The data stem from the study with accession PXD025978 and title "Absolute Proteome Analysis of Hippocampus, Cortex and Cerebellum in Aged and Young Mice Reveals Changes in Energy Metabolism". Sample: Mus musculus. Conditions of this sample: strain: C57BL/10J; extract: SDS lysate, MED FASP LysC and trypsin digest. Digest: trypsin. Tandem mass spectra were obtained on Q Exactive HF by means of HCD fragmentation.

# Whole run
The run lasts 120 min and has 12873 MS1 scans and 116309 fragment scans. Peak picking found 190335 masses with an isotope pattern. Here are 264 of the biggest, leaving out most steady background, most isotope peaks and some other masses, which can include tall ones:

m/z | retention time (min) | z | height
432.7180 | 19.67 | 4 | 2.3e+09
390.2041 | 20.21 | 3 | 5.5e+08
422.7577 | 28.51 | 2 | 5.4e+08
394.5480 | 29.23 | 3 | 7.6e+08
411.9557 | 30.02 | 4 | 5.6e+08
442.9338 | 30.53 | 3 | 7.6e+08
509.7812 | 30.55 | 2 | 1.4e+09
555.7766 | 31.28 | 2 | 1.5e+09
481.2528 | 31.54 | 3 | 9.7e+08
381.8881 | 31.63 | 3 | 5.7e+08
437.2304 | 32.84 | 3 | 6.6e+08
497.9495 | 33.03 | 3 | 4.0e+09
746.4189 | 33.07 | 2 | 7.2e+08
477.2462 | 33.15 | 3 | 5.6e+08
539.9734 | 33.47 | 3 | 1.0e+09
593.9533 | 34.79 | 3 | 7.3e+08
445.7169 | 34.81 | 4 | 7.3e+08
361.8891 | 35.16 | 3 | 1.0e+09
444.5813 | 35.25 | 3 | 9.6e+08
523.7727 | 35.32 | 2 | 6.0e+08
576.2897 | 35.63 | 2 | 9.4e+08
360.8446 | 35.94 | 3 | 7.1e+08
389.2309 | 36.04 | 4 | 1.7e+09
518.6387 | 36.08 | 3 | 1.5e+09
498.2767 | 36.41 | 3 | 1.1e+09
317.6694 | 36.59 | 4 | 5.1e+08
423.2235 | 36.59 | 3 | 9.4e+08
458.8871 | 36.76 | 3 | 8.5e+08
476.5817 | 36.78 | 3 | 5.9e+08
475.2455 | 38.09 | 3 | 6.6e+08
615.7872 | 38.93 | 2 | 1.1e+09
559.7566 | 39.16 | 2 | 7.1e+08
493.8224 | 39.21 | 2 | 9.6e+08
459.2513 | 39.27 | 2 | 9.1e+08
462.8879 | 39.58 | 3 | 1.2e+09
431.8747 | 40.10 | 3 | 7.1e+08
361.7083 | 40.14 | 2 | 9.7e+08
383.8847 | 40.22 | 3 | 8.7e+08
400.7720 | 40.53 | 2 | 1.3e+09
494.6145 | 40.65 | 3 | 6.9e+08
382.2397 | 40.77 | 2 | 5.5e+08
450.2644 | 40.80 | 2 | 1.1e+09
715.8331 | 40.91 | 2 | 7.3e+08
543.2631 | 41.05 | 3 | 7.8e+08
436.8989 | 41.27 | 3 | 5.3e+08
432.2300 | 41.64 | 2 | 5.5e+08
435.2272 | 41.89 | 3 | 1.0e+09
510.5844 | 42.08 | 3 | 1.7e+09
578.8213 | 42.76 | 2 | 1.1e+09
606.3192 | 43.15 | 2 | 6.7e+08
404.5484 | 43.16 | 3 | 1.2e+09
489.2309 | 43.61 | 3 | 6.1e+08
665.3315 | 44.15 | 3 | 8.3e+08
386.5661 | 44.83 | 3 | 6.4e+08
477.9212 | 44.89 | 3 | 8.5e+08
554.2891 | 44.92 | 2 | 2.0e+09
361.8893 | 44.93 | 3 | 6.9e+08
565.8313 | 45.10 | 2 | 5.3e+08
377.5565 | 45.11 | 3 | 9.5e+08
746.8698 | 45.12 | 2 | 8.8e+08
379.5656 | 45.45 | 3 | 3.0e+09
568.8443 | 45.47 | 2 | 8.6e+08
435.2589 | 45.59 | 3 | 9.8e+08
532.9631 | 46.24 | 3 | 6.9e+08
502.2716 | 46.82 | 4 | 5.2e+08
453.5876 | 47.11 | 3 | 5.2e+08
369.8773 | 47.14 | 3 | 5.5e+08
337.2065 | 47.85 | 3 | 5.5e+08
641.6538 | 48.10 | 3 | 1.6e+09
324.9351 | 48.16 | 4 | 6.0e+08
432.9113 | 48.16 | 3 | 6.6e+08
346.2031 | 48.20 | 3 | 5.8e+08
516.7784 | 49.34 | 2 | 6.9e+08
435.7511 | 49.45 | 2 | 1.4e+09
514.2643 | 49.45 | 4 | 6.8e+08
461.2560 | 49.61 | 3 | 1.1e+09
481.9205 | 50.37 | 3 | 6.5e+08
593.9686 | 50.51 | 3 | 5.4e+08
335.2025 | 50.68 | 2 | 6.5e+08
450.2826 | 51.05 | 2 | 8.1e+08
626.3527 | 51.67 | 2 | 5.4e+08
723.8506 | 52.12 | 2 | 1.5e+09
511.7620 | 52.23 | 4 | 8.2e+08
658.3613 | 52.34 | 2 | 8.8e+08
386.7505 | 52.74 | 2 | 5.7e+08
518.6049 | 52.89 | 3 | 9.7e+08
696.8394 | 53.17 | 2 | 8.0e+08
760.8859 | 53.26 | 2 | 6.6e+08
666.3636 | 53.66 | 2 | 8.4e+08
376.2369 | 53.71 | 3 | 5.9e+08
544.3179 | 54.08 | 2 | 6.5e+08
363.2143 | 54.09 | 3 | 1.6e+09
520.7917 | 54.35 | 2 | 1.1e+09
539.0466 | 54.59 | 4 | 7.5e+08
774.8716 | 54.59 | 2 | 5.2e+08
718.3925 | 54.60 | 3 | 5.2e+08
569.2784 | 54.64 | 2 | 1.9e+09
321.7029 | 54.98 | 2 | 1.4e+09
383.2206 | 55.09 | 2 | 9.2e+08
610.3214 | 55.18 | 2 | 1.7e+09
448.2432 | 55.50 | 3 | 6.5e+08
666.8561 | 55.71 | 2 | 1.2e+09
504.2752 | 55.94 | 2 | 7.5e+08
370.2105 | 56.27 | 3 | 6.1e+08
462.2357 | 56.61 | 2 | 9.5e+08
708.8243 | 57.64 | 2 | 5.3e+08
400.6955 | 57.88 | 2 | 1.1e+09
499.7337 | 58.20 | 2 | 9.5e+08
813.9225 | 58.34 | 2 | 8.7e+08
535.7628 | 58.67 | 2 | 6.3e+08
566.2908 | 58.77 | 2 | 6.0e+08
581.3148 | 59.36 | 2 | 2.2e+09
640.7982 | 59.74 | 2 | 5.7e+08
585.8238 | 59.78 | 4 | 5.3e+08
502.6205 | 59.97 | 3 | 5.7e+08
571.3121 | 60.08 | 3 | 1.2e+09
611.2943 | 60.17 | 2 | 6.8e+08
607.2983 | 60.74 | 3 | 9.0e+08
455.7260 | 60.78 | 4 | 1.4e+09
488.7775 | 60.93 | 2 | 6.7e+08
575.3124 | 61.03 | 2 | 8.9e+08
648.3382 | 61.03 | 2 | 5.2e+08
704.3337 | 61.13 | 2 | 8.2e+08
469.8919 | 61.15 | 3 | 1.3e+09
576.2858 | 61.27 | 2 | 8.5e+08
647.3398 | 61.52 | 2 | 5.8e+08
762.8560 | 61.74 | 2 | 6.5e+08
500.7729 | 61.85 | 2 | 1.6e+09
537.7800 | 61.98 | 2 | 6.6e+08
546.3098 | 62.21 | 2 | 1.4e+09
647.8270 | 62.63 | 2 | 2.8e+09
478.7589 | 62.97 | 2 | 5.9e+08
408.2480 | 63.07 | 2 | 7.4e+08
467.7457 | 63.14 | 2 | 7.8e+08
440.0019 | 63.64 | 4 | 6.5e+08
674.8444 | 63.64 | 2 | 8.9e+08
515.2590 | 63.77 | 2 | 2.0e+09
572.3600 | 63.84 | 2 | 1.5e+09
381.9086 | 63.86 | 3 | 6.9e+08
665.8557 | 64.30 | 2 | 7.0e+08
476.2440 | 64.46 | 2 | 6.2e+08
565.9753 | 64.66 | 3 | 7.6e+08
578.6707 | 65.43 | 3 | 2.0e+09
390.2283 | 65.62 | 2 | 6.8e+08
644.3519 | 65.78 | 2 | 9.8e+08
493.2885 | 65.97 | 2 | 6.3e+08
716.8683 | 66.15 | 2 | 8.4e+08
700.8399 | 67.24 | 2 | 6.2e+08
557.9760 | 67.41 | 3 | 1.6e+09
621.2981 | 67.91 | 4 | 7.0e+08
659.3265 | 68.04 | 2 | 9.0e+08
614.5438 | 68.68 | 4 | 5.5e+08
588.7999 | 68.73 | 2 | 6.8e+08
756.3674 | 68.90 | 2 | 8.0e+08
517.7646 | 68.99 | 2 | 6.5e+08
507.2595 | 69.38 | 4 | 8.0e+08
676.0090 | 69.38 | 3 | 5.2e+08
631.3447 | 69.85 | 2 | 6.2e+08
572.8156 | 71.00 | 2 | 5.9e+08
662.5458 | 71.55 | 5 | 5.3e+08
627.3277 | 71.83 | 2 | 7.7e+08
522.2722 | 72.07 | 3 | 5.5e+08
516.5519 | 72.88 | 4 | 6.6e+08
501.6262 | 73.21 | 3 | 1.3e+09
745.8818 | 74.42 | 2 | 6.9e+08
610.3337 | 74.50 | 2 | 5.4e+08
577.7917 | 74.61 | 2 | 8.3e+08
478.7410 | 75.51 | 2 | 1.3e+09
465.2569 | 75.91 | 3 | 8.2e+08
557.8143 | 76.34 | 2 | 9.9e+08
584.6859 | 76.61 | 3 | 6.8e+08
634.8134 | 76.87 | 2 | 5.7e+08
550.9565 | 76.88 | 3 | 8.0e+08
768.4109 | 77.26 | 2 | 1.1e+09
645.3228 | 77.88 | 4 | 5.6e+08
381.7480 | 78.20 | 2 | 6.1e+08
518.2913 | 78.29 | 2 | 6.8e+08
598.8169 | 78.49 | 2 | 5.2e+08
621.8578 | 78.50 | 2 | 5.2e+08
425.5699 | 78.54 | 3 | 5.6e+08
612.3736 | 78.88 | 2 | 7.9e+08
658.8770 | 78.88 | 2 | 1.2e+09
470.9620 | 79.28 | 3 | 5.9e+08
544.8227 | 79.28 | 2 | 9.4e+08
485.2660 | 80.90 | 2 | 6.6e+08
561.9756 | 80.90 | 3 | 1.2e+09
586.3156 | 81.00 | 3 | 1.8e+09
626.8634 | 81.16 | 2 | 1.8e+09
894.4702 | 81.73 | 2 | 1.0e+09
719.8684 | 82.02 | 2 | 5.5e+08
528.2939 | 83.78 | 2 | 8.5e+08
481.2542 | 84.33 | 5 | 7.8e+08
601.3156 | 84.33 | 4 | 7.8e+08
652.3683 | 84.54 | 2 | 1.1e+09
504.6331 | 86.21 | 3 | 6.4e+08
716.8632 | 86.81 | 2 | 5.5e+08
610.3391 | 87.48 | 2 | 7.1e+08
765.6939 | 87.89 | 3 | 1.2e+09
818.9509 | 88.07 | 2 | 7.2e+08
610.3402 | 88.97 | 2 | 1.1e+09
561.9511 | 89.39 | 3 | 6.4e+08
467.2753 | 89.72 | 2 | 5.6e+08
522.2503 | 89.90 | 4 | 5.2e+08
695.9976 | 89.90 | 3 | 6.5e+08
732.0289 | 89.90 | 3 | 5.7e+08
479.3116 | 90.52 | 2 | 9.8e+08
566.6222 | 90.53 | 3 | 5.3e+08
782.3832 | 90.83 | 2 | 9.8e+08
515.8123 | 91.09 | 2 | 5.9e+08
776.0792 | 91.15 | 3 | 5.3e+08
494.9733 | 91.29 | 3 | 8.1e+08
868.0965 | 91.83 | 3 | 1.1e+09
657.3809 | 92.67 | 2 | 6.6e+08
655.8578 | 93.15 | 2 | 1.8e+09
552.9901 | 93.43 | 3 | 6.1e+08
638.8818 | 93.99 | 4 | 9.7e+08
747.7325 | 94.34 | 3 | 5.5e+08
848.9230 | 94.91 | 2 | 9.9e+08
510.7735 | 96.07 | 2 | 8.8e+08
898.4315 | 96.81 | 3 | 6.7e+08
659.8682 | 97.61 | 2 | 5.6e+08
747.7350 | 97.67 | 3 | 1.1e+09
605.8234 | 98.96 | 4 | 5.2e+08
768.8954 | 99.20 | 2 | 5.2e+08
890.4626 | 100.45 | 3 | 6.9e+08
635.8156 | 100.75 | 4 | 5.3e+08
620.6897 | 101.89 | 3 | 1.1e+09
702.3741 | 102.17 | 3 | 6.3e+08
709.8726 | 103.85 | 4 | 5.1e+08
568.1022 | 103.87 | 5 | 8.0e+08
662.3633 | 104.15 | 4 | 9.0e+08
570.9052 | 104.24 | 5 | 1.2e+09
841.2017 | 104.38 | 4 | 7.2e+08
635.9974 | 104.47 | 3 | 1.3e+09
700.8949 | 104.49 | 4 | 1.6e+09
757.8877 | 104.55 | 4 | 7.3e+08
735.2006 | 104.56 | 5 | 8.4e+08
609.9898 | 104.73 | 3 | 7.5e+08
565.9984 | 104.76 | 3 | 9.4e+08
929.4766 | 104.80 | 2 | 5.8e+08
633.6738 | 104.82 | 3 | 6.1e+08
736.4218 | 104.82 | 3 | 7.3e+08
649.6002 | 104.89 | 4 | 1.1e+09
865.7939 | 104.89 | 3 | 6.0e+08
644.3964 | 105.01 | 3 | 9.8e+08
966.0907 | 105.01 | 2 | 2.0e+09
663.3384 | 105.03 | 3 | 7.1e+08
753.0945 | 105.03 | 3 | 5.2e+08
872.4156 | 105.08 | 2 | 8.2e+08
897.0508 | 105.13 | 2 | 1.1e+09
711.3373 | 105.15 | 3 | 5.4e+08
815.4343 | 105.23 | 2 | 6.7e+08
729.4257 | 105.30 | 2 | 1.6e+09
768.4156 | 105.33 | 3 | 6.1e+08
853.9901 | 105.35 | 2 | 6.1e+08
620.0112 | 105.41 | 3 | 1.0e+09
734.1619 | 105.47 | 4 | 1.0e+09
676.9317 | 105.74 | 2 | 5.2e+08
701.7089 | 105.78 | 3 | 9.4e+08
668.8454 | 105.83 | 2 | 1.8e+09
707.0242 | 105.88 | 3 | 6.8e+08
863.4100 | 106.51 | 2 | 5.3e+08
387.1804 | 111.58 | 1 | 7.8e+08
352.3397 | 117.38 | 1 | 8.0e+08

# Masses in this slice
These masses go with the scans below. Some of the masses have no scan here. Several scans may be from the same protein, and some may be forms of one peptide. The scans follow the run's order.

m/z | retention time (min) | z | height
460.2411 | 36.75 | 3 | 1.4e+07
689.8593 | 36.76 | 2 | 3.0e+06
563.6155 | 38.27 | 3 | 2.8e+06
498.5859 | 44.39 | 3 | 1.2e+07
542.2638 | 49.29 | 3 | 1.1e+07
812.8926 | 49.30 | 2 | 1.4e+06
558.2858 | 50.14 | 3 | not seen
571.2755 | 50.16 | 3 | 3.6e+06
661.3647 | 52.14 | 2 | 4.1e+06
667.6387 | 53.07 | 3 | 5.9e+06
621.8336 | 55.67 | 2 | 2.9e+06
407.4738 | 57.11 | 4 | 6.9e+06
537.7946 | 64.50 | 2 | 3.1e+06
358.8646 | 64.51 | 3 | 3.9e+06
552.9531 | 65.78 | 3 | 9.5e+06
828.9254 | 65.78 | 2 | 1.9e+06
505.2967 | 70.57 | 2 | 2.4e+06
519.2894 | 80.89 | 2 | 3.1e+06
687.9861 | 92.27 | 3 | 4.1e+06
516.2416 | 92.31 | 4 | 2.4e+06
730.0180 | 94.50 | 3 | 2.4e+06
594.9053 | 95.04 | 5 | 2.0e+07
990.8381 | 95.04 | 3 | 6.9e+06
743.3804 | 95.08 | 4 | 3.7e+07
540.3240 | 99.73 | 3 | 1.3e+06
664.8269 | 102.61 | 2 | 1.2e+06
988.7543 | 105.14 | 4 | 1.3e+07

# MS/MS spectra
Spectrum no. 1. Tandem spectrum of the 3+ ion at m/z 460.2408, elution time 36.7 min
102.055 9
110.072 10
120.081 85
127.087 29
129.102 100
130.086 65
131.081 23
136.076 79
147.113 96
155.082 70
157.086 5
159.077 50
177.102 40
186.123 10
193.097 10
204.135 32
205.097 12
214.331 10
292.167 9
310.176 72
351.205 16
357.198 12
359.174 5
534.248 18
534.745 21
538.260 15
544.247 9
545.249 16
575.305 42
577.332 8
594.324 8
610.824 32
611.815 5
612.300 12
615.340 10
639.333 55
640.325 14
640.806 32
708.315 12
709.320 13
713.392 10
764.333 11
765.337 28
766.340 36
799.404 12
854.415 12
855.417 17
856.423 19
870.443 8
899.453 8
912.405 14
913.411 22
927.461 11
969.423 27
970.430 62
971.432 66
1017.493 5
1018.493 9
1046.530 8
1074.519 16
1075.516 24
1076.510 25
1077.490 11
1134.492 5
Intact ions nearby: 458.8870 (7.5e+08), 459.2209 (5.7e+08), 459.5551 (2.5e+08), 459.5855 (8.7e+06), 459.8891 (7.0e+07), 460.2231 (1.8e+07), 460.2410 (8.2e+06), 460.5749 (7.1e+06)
Sequence: TGAGSIREAGGAFGK
Match probability: 90%
Next best: none
Protein: ATPase inhibitor, mitochondrial (Atp5if1, O35143)
Labelled peaks:
- 129.10: y1-H2O+
- 147.11: y1+
- 120.08: immonium F
- 130.09: y1-NH3+
- 639.33: y14++
- 159.08: b2+
- 575.31: y12++
- 204.14: y2+
- 610.82: y13++
- 131.08: a2+
- 351.21: y3+
- 186.12: y2-H2O+
- 102.06: immonium E

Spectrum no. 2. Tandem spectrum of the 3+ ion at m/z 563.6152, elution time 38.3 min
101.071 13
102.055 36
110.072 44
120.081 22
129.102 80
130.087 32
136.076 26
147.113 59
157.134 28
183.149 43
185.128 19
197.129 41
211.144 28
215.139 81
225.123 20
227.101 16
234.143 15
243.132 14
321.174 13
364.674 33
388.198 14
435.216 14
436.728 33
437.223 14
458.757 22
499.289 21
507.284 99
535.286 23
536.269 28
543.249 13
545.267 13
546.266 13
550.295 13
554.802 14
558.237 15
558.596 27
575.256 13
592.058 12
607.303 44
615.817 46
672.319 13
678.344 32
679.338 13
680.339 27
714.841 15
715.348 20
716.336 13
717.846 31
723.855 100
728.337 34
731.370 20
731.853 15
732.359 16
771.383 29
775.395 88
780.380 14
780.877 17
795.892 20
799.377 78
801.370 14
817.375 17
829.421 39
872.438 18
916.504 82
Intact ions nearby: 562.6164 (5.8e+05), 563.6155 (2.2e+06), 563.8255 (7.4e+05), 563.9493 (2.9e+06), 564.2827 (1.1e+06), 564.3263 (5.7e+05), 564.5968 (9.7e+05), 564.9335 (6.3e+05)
Sequence: ELSEMRAPPAATNSSK
Match probability: 99%
Next best: none
Protein: Nucleolar transcription factor 1 (Ubtf, P25976)
Labelled peaks:
- 723.86: y14++
- 775.40: y8+
- 215.14: a2+
- 129.10: y1-H2O+
- 799.38: b7-H2O+
- 147.11: y1+
- 615.82: y12++
- 607.30: y6+
- 102.06: a1+
- 728.34: b14++
- 436.73: y9++
- 364.67: b6-H2O++
- 130.09: y1-NH3+
- 678.34: y7+
- 771.38: y15-H2O++
- 536.27: y5+
- 680.34: y13++
- 225.12: b2-H2O+
- 715.35: y14-NH3++
- 872.44: y9+
- 817.38: b7+
- 714.84: y14-H2O++
- 234.14: y2+
- 435.22: y4+
- 243.13: b2+
- 388.20: y8++
- 550.30: y11++
- 321.17: y3+

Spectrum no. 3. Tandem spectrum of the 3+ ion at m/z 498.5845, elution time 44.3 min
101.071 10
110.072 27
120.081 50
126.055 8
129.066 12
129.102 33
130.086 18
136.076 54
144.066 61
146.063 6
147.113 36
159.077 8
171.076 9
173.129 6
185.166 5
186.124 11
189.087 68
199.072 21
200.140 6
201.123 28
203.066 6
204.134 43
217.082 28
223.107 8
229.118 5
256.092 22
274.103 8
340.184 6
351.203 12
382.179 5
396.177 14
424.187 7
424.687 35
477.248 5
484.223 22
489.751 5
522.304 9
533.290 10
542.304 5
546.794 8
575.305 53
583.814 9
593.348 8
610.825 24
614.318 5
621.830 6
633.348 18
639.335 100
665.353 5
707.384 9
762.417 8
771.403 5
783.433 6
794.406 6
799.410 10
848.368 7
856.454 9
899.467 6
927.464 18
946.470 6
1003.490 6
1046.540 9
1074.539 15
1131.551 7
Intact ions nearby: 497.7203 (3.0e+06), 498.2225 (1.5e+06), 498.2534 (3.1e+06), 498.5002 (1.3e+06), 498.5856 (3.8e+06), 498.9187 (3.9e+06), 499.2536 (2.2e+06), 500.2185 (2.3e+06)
Relative to scan 1, this peptide measures about 115.03 Da heavier. Recurring here: scan 1's y1+, y2+, y3+, y12++, y13++ and y14++. Shifted by that mass: scan 1's b2+ to 274.10 (b3+ here).
Sequence: DTGAGSIREAGGAFGK
Match probability: 90%
Next best: none
Protein: ATPase inhibitor, mitochondrial (Atp5if1, O35143)
Labelled peaks:
- 639.34: y14++
- 189.09: a2+
- 575.31: y12++
- 120.08: immonium F
- 204.13: y2+
- 147.11: y1+
- 129.10: y1-H2O+
- 217.08: b2+
- 201.12: int. SI
- 610.83: y13++
- 256.09: b3-H2O+
- 199.07: b2-H2O+
- 130.09: y1-NH3+
- 129.07: int. GA
- 351.20: y3+
- 186.12: y2-H2O+
- 101.07: int. GA-CO
- 274.10: b3+
- 546.79: y11++
- 159.08: int. TG
- 173.13: int. SI-CO

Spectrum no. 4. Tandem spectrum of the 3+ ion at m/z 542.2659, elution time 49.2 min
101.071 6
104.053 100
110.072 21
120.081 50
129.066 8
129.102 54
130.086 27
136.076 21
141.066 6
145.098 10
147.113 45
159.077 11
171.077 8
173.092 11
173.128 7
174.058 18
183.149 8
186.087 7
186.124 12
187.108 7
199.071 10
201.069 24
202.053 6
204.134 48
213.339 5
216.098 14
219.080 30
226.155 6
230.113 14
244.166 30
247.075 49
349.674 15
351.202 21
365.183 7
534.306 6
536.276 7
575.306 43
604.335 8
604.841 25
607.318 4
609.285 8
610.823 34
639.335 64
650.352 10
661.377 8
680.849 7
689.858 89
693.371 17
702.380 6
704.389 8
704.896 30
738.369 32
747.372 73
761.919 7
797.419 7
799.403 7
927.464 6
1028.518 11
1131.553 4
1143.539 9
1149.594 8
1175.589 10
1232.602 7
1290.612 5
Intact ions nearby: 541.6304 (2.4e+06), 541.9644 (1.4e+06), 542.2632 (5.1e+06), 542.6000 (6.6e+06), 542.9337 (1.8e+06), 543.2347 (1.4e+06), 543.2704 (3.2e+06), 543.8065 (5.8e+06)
Relative to scan 3, the neutral mass is about 131.04 Da heavier. Recurring here: scan 3's y1+, y2+, y3+, y12++, y13++ and y14++.
Sequence: MDTGAGSIREAGGAFGK
Match probability: 99%
Next best: none
Protein: ATPase inhibitor, mitochondrial (Atp5if1, O35143)
Labelled peaks:
- 104.05: immonium M
- 689.86: y15++
- 747.37: y16++
- 639.34: y14++
- 129.10: y1-H2O+
- 120.08: immonium F
- 247.08: b2+
- 204.13: y2+
- 147.11: y1+
- 575.31: y12++
- 610.82: y13++
- 738.37: y16-H2O++
- 219.08: a2+
- 130.09: y1-NH3+
- 351.20: y3+
- 230.11: int. TGA
- 216.10: int. AGS
- 186.12: y2-H2O+
- 159.08: int. TG
- 1149.59: y12+
- 129.07: int. GA
- 680.85: y15-H2O++
- 186.09: int. GAG
- 187.11: y2-NH3+
- 141.07: int. TG-H2O
- 101.07: int. GA-CO
- 607.32: y7+

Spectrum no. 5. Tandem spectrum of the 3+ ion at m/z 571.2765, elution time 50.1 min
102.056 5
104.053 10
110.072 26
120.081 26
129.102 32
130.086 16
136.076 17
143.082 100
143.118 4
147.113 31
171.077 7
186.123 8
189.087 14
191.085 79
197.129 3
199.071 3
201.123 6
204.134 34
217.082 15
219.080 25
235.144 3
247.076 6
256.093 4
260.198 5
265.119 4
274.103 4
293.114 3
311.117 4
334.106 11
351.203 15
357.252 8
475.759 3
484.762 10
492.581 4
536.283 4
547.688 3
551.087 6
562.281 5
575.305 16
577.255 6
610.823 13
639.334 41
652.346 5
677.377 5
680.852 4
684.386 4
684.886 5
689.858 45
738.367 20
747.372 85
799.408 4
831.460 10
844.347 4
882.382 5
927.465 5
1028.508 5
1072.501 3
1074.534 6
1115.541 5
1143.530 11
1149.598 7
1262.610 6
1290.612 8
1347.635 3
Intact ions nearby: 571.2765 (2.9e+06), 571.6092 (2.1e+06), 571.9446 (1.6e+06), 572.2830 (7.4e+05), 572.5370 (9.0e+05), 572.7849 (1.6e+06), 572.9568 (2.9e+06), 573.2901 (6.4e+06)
Relative to scan 4, this peptide measures about 87.03 Da heavier. Recurring here: that scan's y2+, y3+, y12+, y12++, y13++, y14++, y15++ and y16++. Moved by the same mass: scan 4's b2+ to 334.11 (b3+ here).
Sequence: SMDTGAGSIREAGGAFGK
Match probability: 99%
Next best: none
Protein: ATPase inhibitor, mitochondrial (Atp5if1, O35143)
Labelled peaks:
- 747.37: y16++
- 191.09: a2+
- 689.86: y15++
- 639.33: y14++
- 204.13: y2+
- 129.10: y1-H2O+
- 147.11: y1+
- 120.08: immonium F
- 219.08: b2+
- 738.37: y16-H2O++
- 575.31: y12++
- 130.09: y1-NH3+
- 217.08: int. DT
- 351.20: y3+
- 189.09: int. DT-CO
- 610.82: y13++
- 334.11: b3+
- 104.05: immonium M
- 186.12: y2-H2O+
- 1149.60: y12+
- 247.08: int. MD
- 201.12: int. SI
- 102.06: immonium E
- 536.28: y6+
- 256.09: int. DTG-H2O
- 680.85: y15-H2O++
- 274.10: int. DTG
- 199.07: int. DT-H2O

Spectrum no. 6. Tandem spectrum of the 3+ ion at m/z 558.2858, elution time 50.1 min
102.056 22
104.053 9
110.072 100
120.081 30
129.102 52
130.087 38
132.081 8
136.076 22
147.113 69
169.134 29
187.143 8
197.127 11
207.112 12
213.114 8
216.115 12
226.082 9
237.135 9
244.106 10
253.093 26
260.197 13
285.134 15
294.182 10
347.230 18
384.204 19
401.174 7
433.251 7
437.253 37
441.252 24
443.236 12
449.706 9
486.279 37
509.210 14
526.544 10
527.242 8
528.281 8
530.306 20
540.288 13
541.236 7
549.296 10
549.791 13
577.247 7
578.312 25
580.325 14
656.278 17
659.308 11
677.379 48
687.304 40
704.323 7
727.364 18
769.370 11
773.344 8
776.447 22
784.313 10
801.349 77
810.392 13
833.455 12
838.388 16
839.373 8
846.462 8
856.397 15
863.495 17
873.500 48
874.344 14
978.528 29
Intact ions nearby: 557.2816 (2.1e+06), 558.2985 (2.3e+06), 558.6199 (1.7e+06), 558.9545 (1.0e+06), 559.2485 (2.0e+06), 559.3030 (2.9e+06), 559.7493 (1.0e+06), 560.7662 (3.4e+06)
Sequence: unidentified

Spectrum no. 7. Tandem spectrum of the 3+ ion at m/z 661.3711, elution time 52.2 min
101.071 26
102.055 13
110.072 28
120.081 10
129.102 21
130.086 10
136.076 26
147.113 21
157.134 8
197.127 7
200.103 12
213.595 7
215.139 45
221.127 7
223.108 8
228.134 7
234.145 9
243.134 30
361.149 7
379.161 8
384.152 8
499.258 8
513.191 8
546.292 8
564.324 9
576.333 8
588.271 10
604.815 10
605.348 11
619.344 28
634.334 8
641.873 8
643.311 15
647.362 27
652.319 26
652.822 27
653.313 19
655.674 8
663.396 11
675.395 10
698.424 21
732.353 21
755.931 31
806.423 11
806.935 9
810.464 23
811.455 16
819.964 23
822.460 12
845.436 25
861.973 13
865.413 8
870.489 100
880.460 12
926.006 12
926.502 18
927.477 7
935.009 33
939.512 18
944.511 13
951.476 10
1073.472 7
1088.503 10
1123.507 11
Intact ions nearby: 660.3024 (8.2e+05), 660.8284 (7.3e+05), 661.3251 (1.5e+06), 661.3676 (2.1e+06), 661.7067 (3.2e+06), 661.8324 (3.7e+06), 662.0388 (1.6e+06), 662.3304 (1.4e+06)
Sequence: IETQDIQALRFHRNLK
Match probability: 90%
Next best: none
Protein: NAD-dependent malic enzyme, mitochondrial (Me2, Q99KE1)
Labelled peaks:
- 870.49: y14++
- 215.14: a2+
- 935.01: y15++
- 755.93: y12++
- 243.13: b2+
- 110.07: immonium H
- 101.07: immonium Q
- 819.96: y13++
- 147.11: y1+
- 698.42: y11++
- 129.10: y1-H2O+
- 926.50: y15-NH3++
- 811.46: y13-NH3++
- 102.06: immonium E
- 861.97: y14-NH3++
- 200.10: int. QA
- 926.01: y15-H2O++
- 130.09: y1-NH3+
- 120.08: immonium F
- 641.87: y10++
- 228.13: int. NL

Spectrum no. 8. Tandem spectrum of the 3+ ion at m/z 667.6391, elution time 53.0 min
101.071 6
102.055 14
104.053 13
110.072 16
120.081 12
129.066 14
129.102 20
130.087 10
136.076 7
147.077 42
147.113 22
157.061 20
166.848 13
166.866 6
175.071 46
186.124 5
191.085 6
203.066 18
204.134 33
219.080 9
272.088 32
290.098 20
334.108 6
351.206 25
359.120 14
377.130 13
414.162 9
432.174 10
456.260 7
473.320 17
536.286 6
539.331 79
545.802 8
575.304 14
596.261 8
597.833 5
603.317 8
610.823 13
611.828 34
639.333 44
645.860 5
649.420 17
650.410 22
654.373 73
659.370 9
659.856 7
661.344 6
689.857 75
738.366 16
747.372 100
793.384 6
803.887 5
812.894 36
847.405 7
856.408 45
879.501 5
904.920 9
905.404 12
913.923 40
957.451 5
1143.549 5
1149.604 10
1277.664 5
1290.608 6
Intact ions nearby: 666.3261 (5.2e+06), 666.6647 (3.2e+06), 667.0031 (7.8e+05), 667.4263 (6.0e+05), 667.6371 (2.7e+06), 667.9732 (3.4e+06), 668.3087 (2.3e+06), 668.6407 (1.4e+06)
Compared with scan 5, the neutral mass is about 289.09 Da heavier. Shared peaks include scan 5's y3+, y6+, y12+, y12++, y13++, y14++, y15++ and y16++.
Sequence: SSDSMDTGAGSIREAGGAFGK
Match probability: 99%
Next best: none
Protein: ATPase inhibitor, mitochondrial (Atp5if1, O35143)
Labelled peaks:
- 747.37: y16++
- 689.86: y15++
- 175.07: b2+
- 856.41: y18++
- 639.33: y14++
- 147.08: a2+
- 913.92: y19++
- 812.89: y17++
- 204.13: y2+
- 272.09: b3-H2O+
- 351.21: y3+
- 147.11: y1+
- 290.10: b3+
- 129.10: y1-H2O+
- 157.06: b2-H2O+
- 203.07: int. SD
- 738.37: y16-H2O++
- 129.07: int. GA
- 575.30: y12++
- 102.06: immonium E
- 359.12: b4-H2O+
- 104.05: immonium M
- 377.13: b4+
- 610.82: y13++
- 120.08: immonium F
- 905.40: y19-NH3++
- 130.09: y1-NH3+
- 1149.60: y12+
- 904.92: y19-H2O++
- 219.08: int. SM
- 847.41: y18-H2O++
- 101.07: int. GA-CO
- 191.09: int. SM-CO
- 334.11: int. DSM
- 536.29: y6+
- 186.12: y2-H2O+
- 1277.66: y14+
- 803.89: y17-H2O++

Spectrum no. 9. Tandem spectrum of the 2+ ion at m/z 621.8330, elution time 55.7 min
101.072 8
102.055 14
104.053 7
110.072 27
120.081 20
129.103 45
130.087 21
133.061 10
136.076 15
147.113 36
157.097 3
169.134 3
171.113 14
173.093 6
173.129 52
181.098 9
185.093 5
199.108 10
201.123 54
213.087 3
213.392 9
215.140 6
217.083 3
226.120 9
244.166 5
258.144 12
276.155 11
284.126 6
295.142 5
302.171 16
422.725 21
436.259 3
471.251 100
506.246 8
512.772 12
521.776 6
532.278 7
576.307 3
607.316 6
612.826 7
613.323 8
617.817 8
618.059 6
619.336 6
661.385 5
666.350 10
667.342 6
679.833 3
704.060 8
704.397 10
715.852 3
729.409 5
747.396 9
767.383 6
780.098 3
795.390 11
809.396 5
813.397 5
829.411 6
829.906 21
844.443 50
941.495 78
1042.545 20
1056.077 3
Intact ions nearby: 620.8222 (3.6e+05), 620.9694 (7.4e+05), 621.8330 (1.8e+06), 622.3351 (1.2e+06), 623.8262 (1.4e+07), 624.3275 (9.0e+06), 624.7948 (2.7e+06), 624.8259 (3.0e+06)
Sequence: SLTPPQITEEK
Match probability: 99%
Next best: none
Protein: NAD-dependent malic enzyme, mitochondrial (Me2, Q99KE1)
Labelled peaks:
- 471.25: y8++
- 941.50: y8+
- 201.12: b2+
- 173.13: a2+
- 844.44: y7+
- 129.10: y1-H2O+
- 147.11: y1+
- 422.73: y7++
- 130.09: y1-NH3+
- 1042.55: y9+
- 302.17: b3+
- 171.11: int. TP-CO
- 102.06: immonium E
- 258.14: y2-H2O+
- 512.77: y9-H2O++
- 276.16: y2+
- 666.35: int. PPQITE
- 199.11: int. TP
- 747.40: y6+
- 226.12: int. PQ
- 181.10: int. TP-H2O
- 101.07: immonium Q
- 506.25: y4+
- 613.32: parent-NH3++
- 612.83: parent-H2O++
- 215.14: int. LT
- 521.78: y9++
- 619.34: y5+
- 436.26: int. PPQI

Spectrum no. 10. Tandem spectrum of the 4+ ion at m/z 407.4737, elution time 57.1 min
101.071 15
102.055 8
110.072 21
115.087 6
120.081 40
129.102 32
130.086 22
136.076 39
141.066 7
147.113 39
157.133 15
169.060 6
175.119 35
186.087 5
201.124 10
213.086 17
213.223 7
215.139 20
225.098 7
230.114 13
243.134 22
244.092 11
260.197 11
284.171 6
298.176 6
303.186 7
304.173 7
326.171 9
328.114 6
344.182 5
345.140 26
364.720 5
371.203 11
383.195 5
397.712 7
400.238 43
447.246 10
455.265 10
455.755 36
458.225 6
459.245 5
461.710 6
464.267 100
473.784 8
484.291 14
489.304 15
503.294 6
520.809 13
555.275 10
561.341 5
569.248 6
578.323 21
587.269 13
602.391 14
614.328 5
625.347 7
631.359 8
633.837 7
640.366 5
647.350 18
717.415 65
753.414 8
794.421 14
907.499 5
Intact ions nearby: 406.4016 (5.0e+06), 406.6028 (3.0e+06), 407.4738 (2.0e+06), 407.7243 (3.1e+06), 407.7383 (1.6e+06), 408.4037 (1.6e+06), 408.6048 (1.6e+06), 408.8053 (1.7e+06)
Compared with scan 7, the neutral mass is about 355.23 Da lighter. Recurring here: that scan's b2+. Shifted by that mass, divided by the ion's charge: that scan's y10++ to 464.27 (y7++ here), y11++ to 520.81 (y8++ here), y12++ to 578.32 (y9++ here).
Sequence: IETQDIQALRFHR
Match probability: 99%
Next best: none
Protein: NAD-dependent malic enzyme, mitochondrial (Me2, Q99KE1)
Labelled peaks:
- 464.27: y7++
- 400.24: y6++
- 120.08: immonium F
- 455.76: y7-NH3++
- 175.12: y1+
- 345.14: int. TQD
- 243.13: b2+
- 110.07: immonium H
- 578.32: y9++
- 215.14: a2+
- 101.07: immonium Q
- 520.81: y8++
- 587.27: b5+
- 230.11: int. TQ
- 244.09: int. QD
- 326.17: b3-H2O+
- 102.06: immonium E
- 633.84: y10-NH3++
- 458.23: int. TQDI
- 364.72: y5++
- 459.25: y3+
- 344.18: b3+
Further peaks fit a co-eluting peptide: ANELFYLSHK, 3+, precursor 407.88. Ions: y1+ 147.11, b2+ 186.09, y2+ 284.17, y3+ 371.20, y4+ 484.29, y5+ 647.35, y6+ 794.42, y7+ 907.50

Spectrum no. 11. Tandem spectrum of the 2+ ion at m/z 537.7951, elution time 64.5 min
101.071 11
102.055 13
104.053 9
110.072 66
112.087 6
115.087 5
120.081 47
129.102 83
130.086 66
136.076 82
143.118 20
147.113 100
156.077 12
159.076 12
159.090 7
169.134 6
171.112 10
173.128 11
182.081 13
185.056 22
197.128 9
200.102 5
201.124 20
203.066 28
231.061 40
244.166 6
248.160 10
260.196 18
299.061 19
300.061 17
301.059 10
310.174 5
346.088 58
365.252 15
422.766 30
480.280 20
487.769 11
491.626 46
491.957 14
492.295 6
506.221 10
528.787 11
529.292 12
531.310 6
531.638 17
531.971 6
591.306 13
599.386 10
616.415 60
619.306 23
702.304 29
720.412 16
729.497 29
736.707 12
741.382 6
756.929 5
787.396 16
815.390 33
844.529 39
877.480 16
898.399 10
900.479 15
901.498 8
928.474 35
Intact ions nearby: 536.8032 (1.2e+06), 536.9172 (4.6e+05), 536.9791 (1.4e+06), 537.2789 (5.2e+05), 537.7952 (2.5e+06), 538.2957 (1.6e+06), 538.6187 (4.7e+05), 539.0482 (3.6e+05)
Sequence: DDDISRLLK
Match probability: 99%
Next best: none
Protein: Exocyst complex component 4 (Exoc4, O35382)
Labelled peaks:
- 147.11: y1+
- 129.10: y1-H2O+
- 130.09: y1-NH3+
- 616.42: y5+
- 346.09: b3+
- 231.06: b2+
- 844.53: y7+
- 928.47: b8+
- 815.39: b7+
- 422.77: y7++
- 702.30: b6+
- 729.50: y6+
- 203.07: a2+
- 201.12: int. IS
- 480.28: y8++
- 260.20: y2+
- 787.40: a7+
- 900.48: a8+
- 365.25: y6++
- 529.29: parent-H2O++ 13C
- 173.13: int. IS-CO
- 528.79: parent-H2O++
- 599.39: y5-NH3+
- 112.09: immonium R-NH3

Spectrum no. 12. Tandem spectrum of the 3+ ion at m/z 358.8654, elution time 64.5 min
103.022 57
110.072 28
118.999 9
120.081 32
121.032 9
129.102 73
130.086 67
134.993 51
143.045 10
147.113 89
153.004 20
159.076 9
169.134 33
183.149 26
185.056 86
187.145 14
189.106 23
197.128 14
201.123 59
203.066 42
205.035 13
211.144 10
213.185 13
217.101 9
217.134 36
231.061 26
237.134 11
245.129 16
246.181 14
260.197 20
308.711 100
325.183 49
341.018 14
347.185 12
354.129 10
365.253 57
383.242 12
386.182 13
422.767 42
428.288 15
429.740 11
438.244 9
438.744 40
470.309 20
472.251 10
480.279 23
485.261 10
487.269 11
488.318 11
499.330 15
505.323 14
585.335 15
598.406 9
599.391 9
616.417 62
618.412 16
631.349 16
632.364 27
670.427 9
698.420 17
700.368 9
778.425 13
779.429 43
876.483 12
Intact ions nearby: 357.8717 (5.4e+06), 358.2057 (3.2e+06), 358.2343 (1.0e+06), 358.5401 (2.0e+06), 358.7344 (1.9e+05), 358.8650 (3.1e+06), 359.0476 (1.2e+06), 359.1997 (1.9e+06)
The same neutral mass as scan 11, in a different charge state and at about the same time. Recurring here: that scan's b2+, y1+, y2+, y5+, y6++, y7++ and y8++.
Sequence: DDDISRLLK
Match probability: 99%
Next best: none
Protein: Exocyst complex component 4 (Exoc4, O35382)
Labelled peaks:
- 308.71: y5++
- 147.11: y1+
- 129.10: y1-H2O+
- 130.09: y1-NH3+
- 616.42: y5+
- 365.25: y6++
- 203.07: a2+
- 422.77: y7++
- 231.06: b2+
- 480.28: y8++
- 470.31: int. ISRL
- 260.20: y2+
- 187.15: y3++
- 472.25: int. DISR
- 599.39: y5-NH3+
- 598.41: y5-H2O+

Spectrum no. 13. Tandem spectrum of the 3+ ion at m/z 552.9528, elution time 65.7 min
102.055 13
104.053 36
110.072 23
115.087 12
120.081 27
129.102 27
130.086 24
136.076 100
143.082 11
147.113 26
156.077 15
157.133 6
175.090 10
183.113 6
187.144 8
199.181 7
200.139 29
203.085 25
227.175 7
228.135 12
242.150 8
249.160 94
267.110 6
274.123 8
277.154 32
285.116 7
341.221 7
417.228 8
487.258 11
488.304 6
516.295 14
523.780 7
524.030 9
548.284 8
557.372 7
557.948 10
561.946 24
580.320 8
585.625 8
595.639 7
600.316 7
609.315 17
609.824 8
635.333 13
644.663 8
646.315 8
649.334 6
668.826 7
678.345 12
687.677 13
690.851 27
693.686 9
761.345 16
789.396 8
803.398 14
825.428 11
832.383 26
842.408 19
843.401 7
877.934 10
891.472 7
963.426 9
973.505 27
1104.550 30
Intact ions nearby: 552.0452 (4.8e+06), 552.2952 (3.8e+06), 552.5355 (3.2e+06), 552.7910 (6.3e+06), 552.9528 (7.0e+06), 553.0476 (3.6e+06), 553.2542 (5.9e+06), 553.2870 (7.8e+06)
Sequence: YIYIMGIQERNEK
Match probability: 99%
Next best: none
Protein: NAD-dependent malic enzyme, mitochondrial (Me2, Q99KE1)
Labelled peaks:
- 136.08: immonium Y
- 249.16: a2+
- 104.05: immonium M
- 277.15: b2+
- 1104.55: y9+
- 129.10: y1-H2O+
- 690.85: y11++
- 973.51: y8+
- 147.11: y1+
- 130.09: y1-NH3+
- 609.32: y10++
- 803.40: y6+
- 102.06: immonium E
- 487.26: y8++
- 242.15: int. IQ
- 600.32: y10-H2O++

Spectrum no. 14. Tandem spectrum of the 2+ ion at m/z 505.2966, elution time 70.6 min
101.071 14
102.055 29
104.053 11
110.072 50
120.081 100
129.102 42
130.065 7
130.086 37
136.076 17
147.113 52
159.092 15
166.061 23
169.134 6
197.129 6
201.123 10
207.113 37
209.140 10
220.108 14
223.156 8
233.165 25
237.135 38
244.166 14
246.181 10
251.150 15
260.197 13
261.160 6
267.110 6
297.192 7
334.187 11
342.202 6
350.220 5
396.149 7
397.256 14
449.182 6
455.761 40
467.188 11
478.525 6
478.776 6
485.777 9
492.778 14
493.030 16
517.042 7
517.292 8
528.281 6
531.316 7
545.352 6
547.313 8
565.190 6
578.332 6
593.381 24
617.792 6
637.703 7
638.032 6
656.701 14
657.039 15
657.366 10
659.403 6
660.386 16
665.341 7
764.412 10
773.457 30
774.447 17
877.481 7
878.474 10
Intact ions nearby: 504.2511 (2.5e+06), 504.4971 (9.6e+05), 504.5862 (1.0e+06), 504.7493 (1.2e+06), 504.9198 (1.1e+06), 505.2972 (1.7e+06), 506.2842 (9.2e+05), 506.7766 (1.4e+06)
Sequence: VHLDLWVK
Match probability: 99%
Next best: none
Protein: Nucleolar transcription factor 1 (Ubtf, P25976)
Labelled peaks:
- 147.11: y1+
- 110.07: immonium H
- 129.10: y1-H2O+
- 455.76: y7++
- 237.14: b2+
- 130.09: y1-NH3+
- 773.46: y6+
- 159.09: immonium W
- 246.18: y2+
- 764.41: b6+
- 209.14: a2+
- 342.20: int. LDL
- 578.33: b5+
- 545.35: y4+
- 528.28: int. LDLW
- 350.22: b3+

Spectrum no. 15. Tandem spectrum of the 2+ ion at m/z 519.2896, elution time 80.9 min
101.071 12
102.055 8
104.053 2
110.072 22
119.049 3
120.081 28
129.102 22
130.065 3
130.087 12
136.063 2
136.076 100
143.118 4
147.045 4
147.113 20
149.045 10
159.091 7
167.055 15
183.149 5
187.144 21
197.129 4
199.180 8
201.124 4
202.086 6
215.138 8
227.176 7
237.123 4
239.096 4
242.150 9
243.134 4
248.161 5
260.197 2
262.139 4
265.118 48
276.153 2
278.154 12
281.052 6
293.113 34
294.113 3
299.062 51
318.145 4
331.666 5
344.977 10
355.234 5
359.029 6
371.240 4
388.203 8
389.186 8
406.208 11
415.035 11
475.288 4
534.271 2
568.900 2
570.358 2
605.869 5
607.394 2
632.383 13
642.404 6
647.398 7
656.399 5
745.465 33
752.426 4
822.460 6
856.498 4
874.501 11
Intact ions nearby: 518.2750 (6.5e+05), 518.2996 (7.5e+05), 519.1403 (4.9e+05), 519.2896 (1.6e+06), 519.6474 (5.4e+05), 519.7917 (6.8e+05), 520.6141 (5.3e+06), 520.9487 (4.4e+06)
Sequence: YELLLQMK
Match probability: 99%
Next best: none
Protein: Vacuolar protein sorting-associated protein 37A (Vps37a, Q8CHS8)
Labelled peaks:
- 136.08: immonium Y
- 265.12: a2+
- 293.11: b2+
- 745.47: y6+
- 129.10: y1-H2O+
- 147.11: y1+
- 632.38: y5+
- 130.09: y1-NH3+
- 101.07: immonium Q
- 278.15: y2+
- 406.21: y3+
- 874.50: y7+
- 242.15: int. LQ
- 389.19: y3-NH3+
- 388.20: y3-H2O+
- 215.14: int. EL-CO
- 102.06: immonium E
- 199.18: int. LL-CO
- 227.18: int. LL
- 355.23: int. LLQ
- 243.13: int. EL
- 856.50: y7-H2O+
- 104.05: immonium M

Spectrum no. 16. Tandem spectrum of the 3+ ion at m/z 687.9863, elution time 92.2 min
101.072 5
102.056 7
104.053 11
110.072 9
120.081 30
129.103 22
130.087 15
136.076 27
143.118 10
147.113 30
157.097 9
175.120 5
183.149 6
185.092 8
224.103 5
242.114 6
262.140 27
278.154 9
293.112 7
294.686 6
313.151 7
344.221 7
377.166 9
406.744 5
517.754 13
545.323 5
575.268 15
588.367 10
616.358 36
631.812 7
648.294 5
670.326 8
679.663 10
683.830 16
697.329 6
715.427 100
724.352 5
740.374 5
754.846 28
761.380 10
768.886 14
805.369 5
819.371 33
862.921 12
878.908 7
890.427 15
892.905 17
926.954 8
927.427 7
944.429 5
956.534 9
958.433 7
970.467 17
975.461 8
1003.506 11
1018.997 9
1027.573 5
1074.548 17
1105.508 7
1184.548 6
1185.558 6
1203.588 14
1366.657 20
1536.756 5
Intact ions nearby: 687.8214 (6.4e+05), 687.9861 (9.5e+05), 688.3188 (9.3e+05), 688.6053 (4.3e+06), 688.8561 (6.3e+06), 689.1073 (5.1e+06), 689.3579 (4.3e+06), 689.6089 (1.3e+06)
Sequence: RDRSQLYDDLMDEFMK
Match probability: 99%
Next best: none
Protein: NAD-dependent malic enzyme, mitochondrial (Me2, Q99KE1)
Labelled peaks:
- 819.37: b13++
- 120.08: immonium F
- 147.11: y1+
- 754.85: b12++
- 136.08: immonium Y
- 129.10: y1-H2O+
- 892.91: b14++
- 575.27: b9++
- 130.09: y1-NH3+
- 517.75: b8++
- 104.05: immonium M
- 278.15: y2+
- 102.06: immonium E
- 631.81: b10++
- 958.43: b15++
- 697.33: b11++
- 101.07: immonium Q
- 944.43: y15-H2O++

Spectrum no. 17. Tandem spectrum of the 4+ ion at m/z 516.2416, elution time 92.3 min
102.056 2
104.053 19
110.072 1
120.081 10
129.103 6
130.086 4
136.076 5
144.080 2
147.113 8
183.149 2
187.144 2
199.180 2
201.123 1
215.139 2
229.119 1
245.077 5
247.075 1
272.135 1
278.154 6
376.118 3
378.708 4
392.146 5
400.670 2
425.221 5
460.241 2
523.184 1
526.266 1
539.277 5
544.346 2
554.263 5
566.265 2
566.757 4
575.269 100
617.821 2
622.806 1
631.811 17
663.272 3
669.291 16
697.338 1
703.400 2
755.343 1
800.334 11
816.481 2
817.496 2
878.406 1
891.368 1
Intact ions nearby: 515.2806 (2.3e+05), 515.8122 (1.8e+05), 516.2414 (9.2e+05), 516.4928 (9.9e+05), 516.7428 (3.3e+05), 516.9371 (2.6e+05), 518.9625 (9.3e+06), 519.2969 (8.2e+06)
Same neutral mass as scan 16, at another charge and at about the same time. Shared peaks include that scan's b9++, b10++, b11++, y1+ and y2+.
Sequence: RDRSQLYDDLMDEFMK
Match probability: 99%
Next best: none
Protein: NAD-dependent malic enzyme, mitochondrial (Me2, Q99KE1)
Labelled peaks:
- 575.27: b9++
- 104.05: immonium M
- 631.81: b10++
- 669.29: y5+
- 800.33: y6+
- 120.08: immonium F
- 147.11: y1+
- 278.15: y2+
- 129.10: y1-H2O+
- 245.08: int. DE
- 136.08: immonium Y
- 425.22: y3+
- 392.15: int. DEF
- 554.26: y4+
- 130.09: y1-NH3+
- 378.71: b6++
- 566.76: b9-NH3++
- 376.12: int. MDE
- 460.24: b7++
- 566.27: b9-H2O++
- 400.67: y6++
- 102.06: immonium E
- 229.12: int. DL
- 247.08: int. MD
- 201.12: int. DL-CO
- 272.14: b2+
- 622.81: b10-H2O++
- 523.18: int. MDEF
- 697.34: b11++

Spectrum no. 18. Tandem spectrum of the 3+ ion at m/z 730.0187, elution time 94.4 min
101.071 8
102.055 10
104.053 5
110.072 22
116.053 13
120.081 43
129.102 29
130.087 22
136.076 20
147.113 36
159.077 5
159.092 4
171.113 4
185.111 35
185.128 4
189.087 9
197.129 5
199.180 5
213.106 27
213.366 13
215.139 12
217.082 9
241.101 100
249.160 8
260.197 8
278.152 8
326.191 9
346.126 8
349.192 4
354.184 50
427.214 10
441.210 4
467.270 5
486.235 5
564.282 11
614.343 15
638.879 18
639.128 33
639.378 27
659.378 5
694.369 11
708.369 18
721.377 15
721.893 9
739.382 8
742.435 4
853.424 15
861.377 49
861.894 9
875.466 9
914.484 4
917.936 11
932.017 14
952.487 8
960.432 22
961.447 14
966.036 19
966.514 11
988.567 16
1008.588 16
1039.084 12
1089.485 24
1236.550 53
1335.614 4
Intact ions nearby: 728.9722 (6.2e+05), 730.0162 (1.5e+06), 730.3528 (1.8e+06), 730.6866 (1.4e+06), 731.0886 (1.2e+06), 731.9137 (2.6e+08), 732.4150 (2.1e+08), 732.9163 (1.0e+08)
Sequence: unidentified

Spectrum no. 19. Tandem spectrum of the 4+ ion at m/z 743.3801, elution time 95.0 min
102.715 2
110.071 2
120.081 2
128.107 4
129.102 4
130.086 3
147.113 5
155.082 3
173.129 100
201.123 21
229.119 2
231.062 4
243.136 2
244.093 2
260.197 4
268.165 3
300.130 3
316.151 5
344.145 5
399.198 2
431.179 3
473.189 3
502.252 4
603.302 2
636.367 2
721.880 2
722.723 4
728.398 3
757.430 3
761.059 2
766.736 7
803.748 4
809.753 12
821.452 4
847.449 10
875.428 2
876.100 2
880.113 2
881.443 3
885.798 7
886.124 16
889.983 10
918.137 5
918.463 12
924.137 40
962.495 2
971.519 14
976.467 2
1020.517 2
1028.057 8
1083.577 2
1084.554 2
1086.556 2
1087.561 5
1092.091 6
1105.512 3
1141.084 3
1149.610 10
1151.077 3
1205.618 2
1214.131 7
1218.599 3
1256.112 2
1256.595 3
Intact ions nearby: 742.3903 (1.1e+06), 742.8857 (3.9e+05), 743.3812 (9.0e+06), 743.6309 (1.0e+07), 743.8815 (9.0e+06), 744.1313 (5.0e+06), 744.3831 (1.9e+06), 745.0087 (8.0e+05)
Sequence: SIDDLEDQLYHQLEQNRRLTNELK
Match probability: 99%
Next best: none
Protein: Tropomyosin 1, alpha (Tpm1, E9Q452)
Labelled peaks:
- 173.13: a2+
- 924.14: y22+++
- 201.12: b2+
- 971.52: y15++
- 809.75: y19+++
- 847.45: y20+++
- 1149.61: y18++
- 889.98: y14++
- 1028.06: y16++
- 885.80: y21+++
- 1214.13: y19++
- 766.74: y18+++
- 1092.09: y17++
- 344.15: int. IDD
- 316.15: b3+
- 147.11: y1+
- 129.10: y1-H2O+
- 231.06: int. DD
- 821.45: y13++
- 260.20: y2+
- 431.18: b4+
- 728.40: y17+++
- 130.09: y1-NH3+
- 1141.08: y18-NH3++
- 473.19: int. DDLE
- 757.43: y12++
- 1205.62: y19-NH3++
- 229.12: int. ID
- 243.14: y4-H2O++
- 636.37: y10++
- 1083.58: y17-NH3++
- 110.07: immonium H
- 244.09: int. DQ

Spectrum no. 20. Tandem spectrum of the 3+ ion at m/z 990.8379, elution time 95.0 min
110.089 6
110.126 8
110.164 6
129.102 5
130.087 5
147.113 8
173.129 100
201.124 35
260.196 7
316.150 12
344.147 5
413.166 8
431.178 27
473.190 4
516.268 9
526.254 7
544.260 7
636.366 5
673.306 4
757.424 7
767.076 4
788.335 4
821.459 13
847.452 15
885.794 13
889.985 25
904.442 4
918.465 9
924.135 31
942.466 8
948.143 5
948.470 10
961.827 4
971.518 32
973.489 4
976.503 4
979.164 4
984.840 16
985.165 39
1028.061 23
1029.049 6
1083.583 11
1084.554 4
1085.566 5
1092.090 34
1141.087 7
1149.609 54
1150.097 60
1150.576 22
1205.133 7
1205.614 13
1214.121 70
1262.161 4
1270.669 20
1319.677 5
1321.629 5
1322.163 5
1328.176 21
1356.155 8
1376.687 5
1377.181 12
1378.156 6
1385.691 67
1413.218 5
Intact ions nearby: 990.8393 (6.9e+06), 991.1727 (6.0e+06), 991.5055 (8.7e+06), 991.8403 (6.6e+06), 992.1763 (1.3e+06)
Same neutral mass as scan 19, at another charge and at about the same time. Shared peaks include that scan's y14++, y15++, y16++, y17++, y18++, y19++, y21+++ and y22+++.
Sequence: SIDDLEDQLYHQLEQNRRLTNELK
Match probability: 99%
Next best: none
Protein: Tropomyosin 1, alpha (Tpm1, E9Q452)
Labelled peaks:
- 173.13: a2+
- 1214.12: y19++
- 1385.69: y22++
- 1149.61: y18++
- 985.17: parent-NH3+++
- 201.12: b2+
- 1092.09: y17++
- 971.52: y15++
- 924.14: y22+++
- 431.18: b4+
- 889.99: y14++
- 1028.06: y16++
- 1328.18: y21++
- 1270.67: y20++
- 984.84: parent-H2O+++
- 885.79: y21+++
- 1205.61: y19-NH3++
- 821.46: y13++
- 316.15: b3+
- 1377.18: y22-NH3++
- 1083.58: y17-NH3++
- 516.27: a5+
- 413.17: b4-H2O+
- 147.11: y1+
- 1356.16: b22++
- 1205.13: y19-H2O++
- 260.20: y2+
- 544.26: b5+
- 1141.09: y18-NH3++
- 757.42: y12++
- 526.25: b5-H2O+
- 129.10: y1-H2O+
- 636.37: y10++
- 344.15: int. IDD
- 1319.68: y21-NH3++
- 1376.69: y22-H2O++
- 130.09: y1-NH3+
- 1262.16: y20-NH3++
- 961.83: y23+++
- 673.31: b6+
- 788.34: b7+
- 473.19: int. DDLE

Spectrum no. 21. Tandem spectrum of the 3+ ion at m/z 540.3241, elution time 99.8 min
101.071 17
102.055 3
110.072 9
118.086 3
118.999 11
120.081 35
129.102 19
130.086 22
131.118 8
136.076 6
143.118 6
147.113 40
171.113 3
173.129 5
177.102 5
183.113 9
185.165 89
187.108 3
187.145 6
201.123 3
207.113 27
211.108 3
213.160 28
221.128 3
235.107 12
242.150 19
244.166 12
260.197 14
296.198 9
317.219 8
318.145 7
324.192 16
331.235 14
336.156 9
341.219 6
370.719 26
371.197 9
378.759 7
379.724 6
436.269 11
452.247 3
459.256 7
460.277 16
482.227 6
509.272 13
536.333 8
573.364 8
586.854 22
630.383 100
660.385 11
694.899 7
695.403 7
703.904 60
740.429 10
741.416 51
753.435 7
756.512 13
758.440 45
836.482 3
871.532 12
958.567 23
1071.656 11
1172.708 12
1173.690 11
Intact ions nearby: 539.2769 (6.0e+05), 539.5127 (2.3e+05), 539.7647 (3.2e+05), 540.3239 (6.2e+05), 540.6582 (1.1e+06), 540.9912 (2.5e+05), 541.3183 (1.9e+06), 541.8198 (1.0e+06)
Sequence: LVSFTLSDLRAVGLK
Match probability: 99%
Next best: none
Protein: E3 ubiquitin-protein ligase HECW2 (Hecw2, Q6I6G8)
Labelled peaks:
- 185.17: a2+
- 703.90: y13++
- 147.11: y1+
- 120.08: immonium F
- 213.16: b2+
- 207.11: int. SF-CO
- 958.57: y9+
- 130.09: y1-NH3+
- 586.85: y11++
- 129.10: y1-H2O+
- 260.20: y2+
- 756.51: y7+
- 235.11: int. SF
- 244.17: y5++
- 871.53: y8+
- 1172.71: y11+
- 1071.66: y10+
- 436.27: y8++
- 660.39: y12++
- 183.11: int. LS-H2O
- 336.16: int. SFT
- 317.22: y3+
- 536.33: y10++
- 378.76: y7++
- 318.15: int. SFT-H2O
- 753.44: y14++
- 695.40: y13-H2O++ 13C
- 694.90: y13-H2O++
- 143.12: int. AV-CO
- 341.22: int. AVGL
- 173.13: int. LS-CO
- 187.11: int. VS
- 201.12: int. LS
- 171.11: int. AV

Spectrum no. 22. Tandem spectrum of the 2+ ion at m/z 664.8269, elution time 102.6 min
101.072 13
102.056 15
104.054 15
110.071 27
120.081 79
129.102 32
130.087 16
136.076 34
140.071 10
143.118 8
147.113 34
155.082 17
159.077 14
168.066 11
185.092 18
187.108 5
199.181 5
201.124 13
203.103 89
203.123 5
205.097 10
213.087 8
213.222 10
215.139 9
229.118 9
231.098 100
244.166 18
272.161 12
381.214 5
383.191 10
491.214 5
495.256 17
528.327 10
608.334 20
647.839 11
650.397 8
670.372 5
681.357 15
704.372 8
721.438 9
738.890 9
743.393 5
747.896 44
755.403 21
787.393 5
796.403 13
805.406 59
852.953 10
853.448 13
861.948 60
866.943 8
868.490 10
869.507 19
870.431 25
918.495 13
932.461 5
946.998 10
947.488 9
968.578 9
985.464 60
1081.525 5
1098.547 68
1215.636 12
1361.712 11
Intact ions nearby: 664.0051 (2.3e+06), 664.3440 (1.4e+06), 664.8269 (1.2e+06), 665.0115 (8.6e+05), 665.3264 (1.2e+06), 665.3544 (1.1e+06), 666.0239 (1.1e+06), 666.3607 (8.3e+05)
Sequence: TEIDDFLNSFK
Match probability: 99%
Next best: none
Protein: Vacuolar protein sorting-associated protein 37A (Vps37a, Q8CHS8)
Labelled peaks:
- 231.10: b2+
- 203.10: a2+
- 120.08: immonium F
- 1098.55: y9+
- 985.46: y8+
- 147.11: y1+
- 129.10: y1-H2O+
- 870.43: y7+
- 755.40: y6+
- 608.33: y5+
- 495.26: y4+
- 130.09: y1-NH3+
- 102.06: immonium E
- 201.12: int. ID-CO
- 229.12: int. ID
- 213.09: b2-H2O+
- 1081.53: y9-NH3+
- 381.21: y3+
- 491.21: int. IDDF

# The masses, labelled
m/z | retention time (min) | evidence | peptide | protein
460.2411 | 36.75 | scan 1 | TGAGSIREAGGAFGK | Atp5if1
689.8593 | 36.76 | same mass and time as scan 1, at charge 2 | TGAGSIREAGGAFGK | Atp5if1
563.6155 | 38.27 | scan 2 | ELSEMRAPPAATNSSK | Ubtf
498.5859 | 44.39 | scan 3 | DTGAGSIREAGGAFGK | Atp5if1
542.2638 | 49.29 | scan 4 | MDTGAGSIREAGGAFGK | Atp5if1
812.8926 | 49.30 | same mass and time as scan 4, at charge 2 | MDTGAGSIREAGGAFGK | Atp5if1
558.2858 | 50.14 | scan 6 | unassigned | -
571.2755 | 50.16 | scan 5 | SMDTGAGSIREAGGAFGK | Atp5if1
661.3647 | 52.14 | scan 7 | IETQDIQALRFHRNLK | Me2
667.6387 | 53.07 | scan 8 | SSDSMDTGAGSIREAGGAFGK | Atp5if1
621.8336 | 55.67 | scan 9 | SLTPPQITEEK | Me2
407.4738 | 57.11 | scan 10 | IETQDIQALRFHR | Me2
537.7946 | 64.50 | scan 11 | DDDISRLLK | Exoc4
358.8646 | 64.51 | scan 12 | DDDISRLLK | Exoc4
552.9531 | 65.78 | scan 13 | YIYIMGIQERNEK | Me2
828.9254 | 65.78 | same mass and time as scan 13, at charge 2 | YIYIMGIQERNEK | Me2
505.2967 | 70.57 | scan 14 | VHLDLWVK | Ubtf
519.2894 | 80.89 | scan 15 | YELLLQMK | Vps37a
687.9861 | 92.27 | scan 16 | RDRSQLYDDLMDEFMK | Me2
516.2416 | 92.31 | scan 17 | RDRSQLYDDLMDEFMK | Me2
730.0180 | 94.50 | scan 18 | unassigned | -
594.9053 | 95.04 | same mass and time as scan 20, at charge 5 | SIDDLEDQLYHQLEQNRRLTNELK | Tpm1
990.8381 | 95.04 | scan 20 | SIDDLEDQLYHQLEQNRRLTNELK | Tpm1
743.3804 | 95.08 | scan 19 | SIDDLEDQLYHQLEQNRRLTNELK | Tpm1
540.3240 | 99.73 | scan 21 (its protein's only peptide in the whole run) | LVSFTLSDLRAVGLK | Hecw2 (rests on one peptide)
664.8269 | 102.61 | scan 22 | TEIDDFLNSFK | Vps37a
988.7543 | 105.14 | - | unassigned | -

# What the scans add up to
- Scans 1, 3, 4, 5 and 8: 5 peptides of ATPase inhibitor, mitochondrial (Atp5if1, O35143). These scans cover residues 29-49 of its 106 residues.
- Scans 2 and 14: 2 peptides of Nucleolar transcription factor 1 (Ubtf, P25976). These scans cover residues 544-559 and 628-635 of its 765 residues.
- Scans 7, 9, 10, 13, 16 and 17: 5 peptides of NAD-dependent malic enzyme, mitochondrial (Me2, Q99KE1). These scans cover residues 58-73, 82-94, 225-240 and 576-586 of its 589 residues.
- Scans 15 and 22: 2 peptides of Vacuolar protein sorting-associated protein 37A (Vps37a, Q8CHS8). These scans cover residues 301-308 and 357-367 of its 397 residues.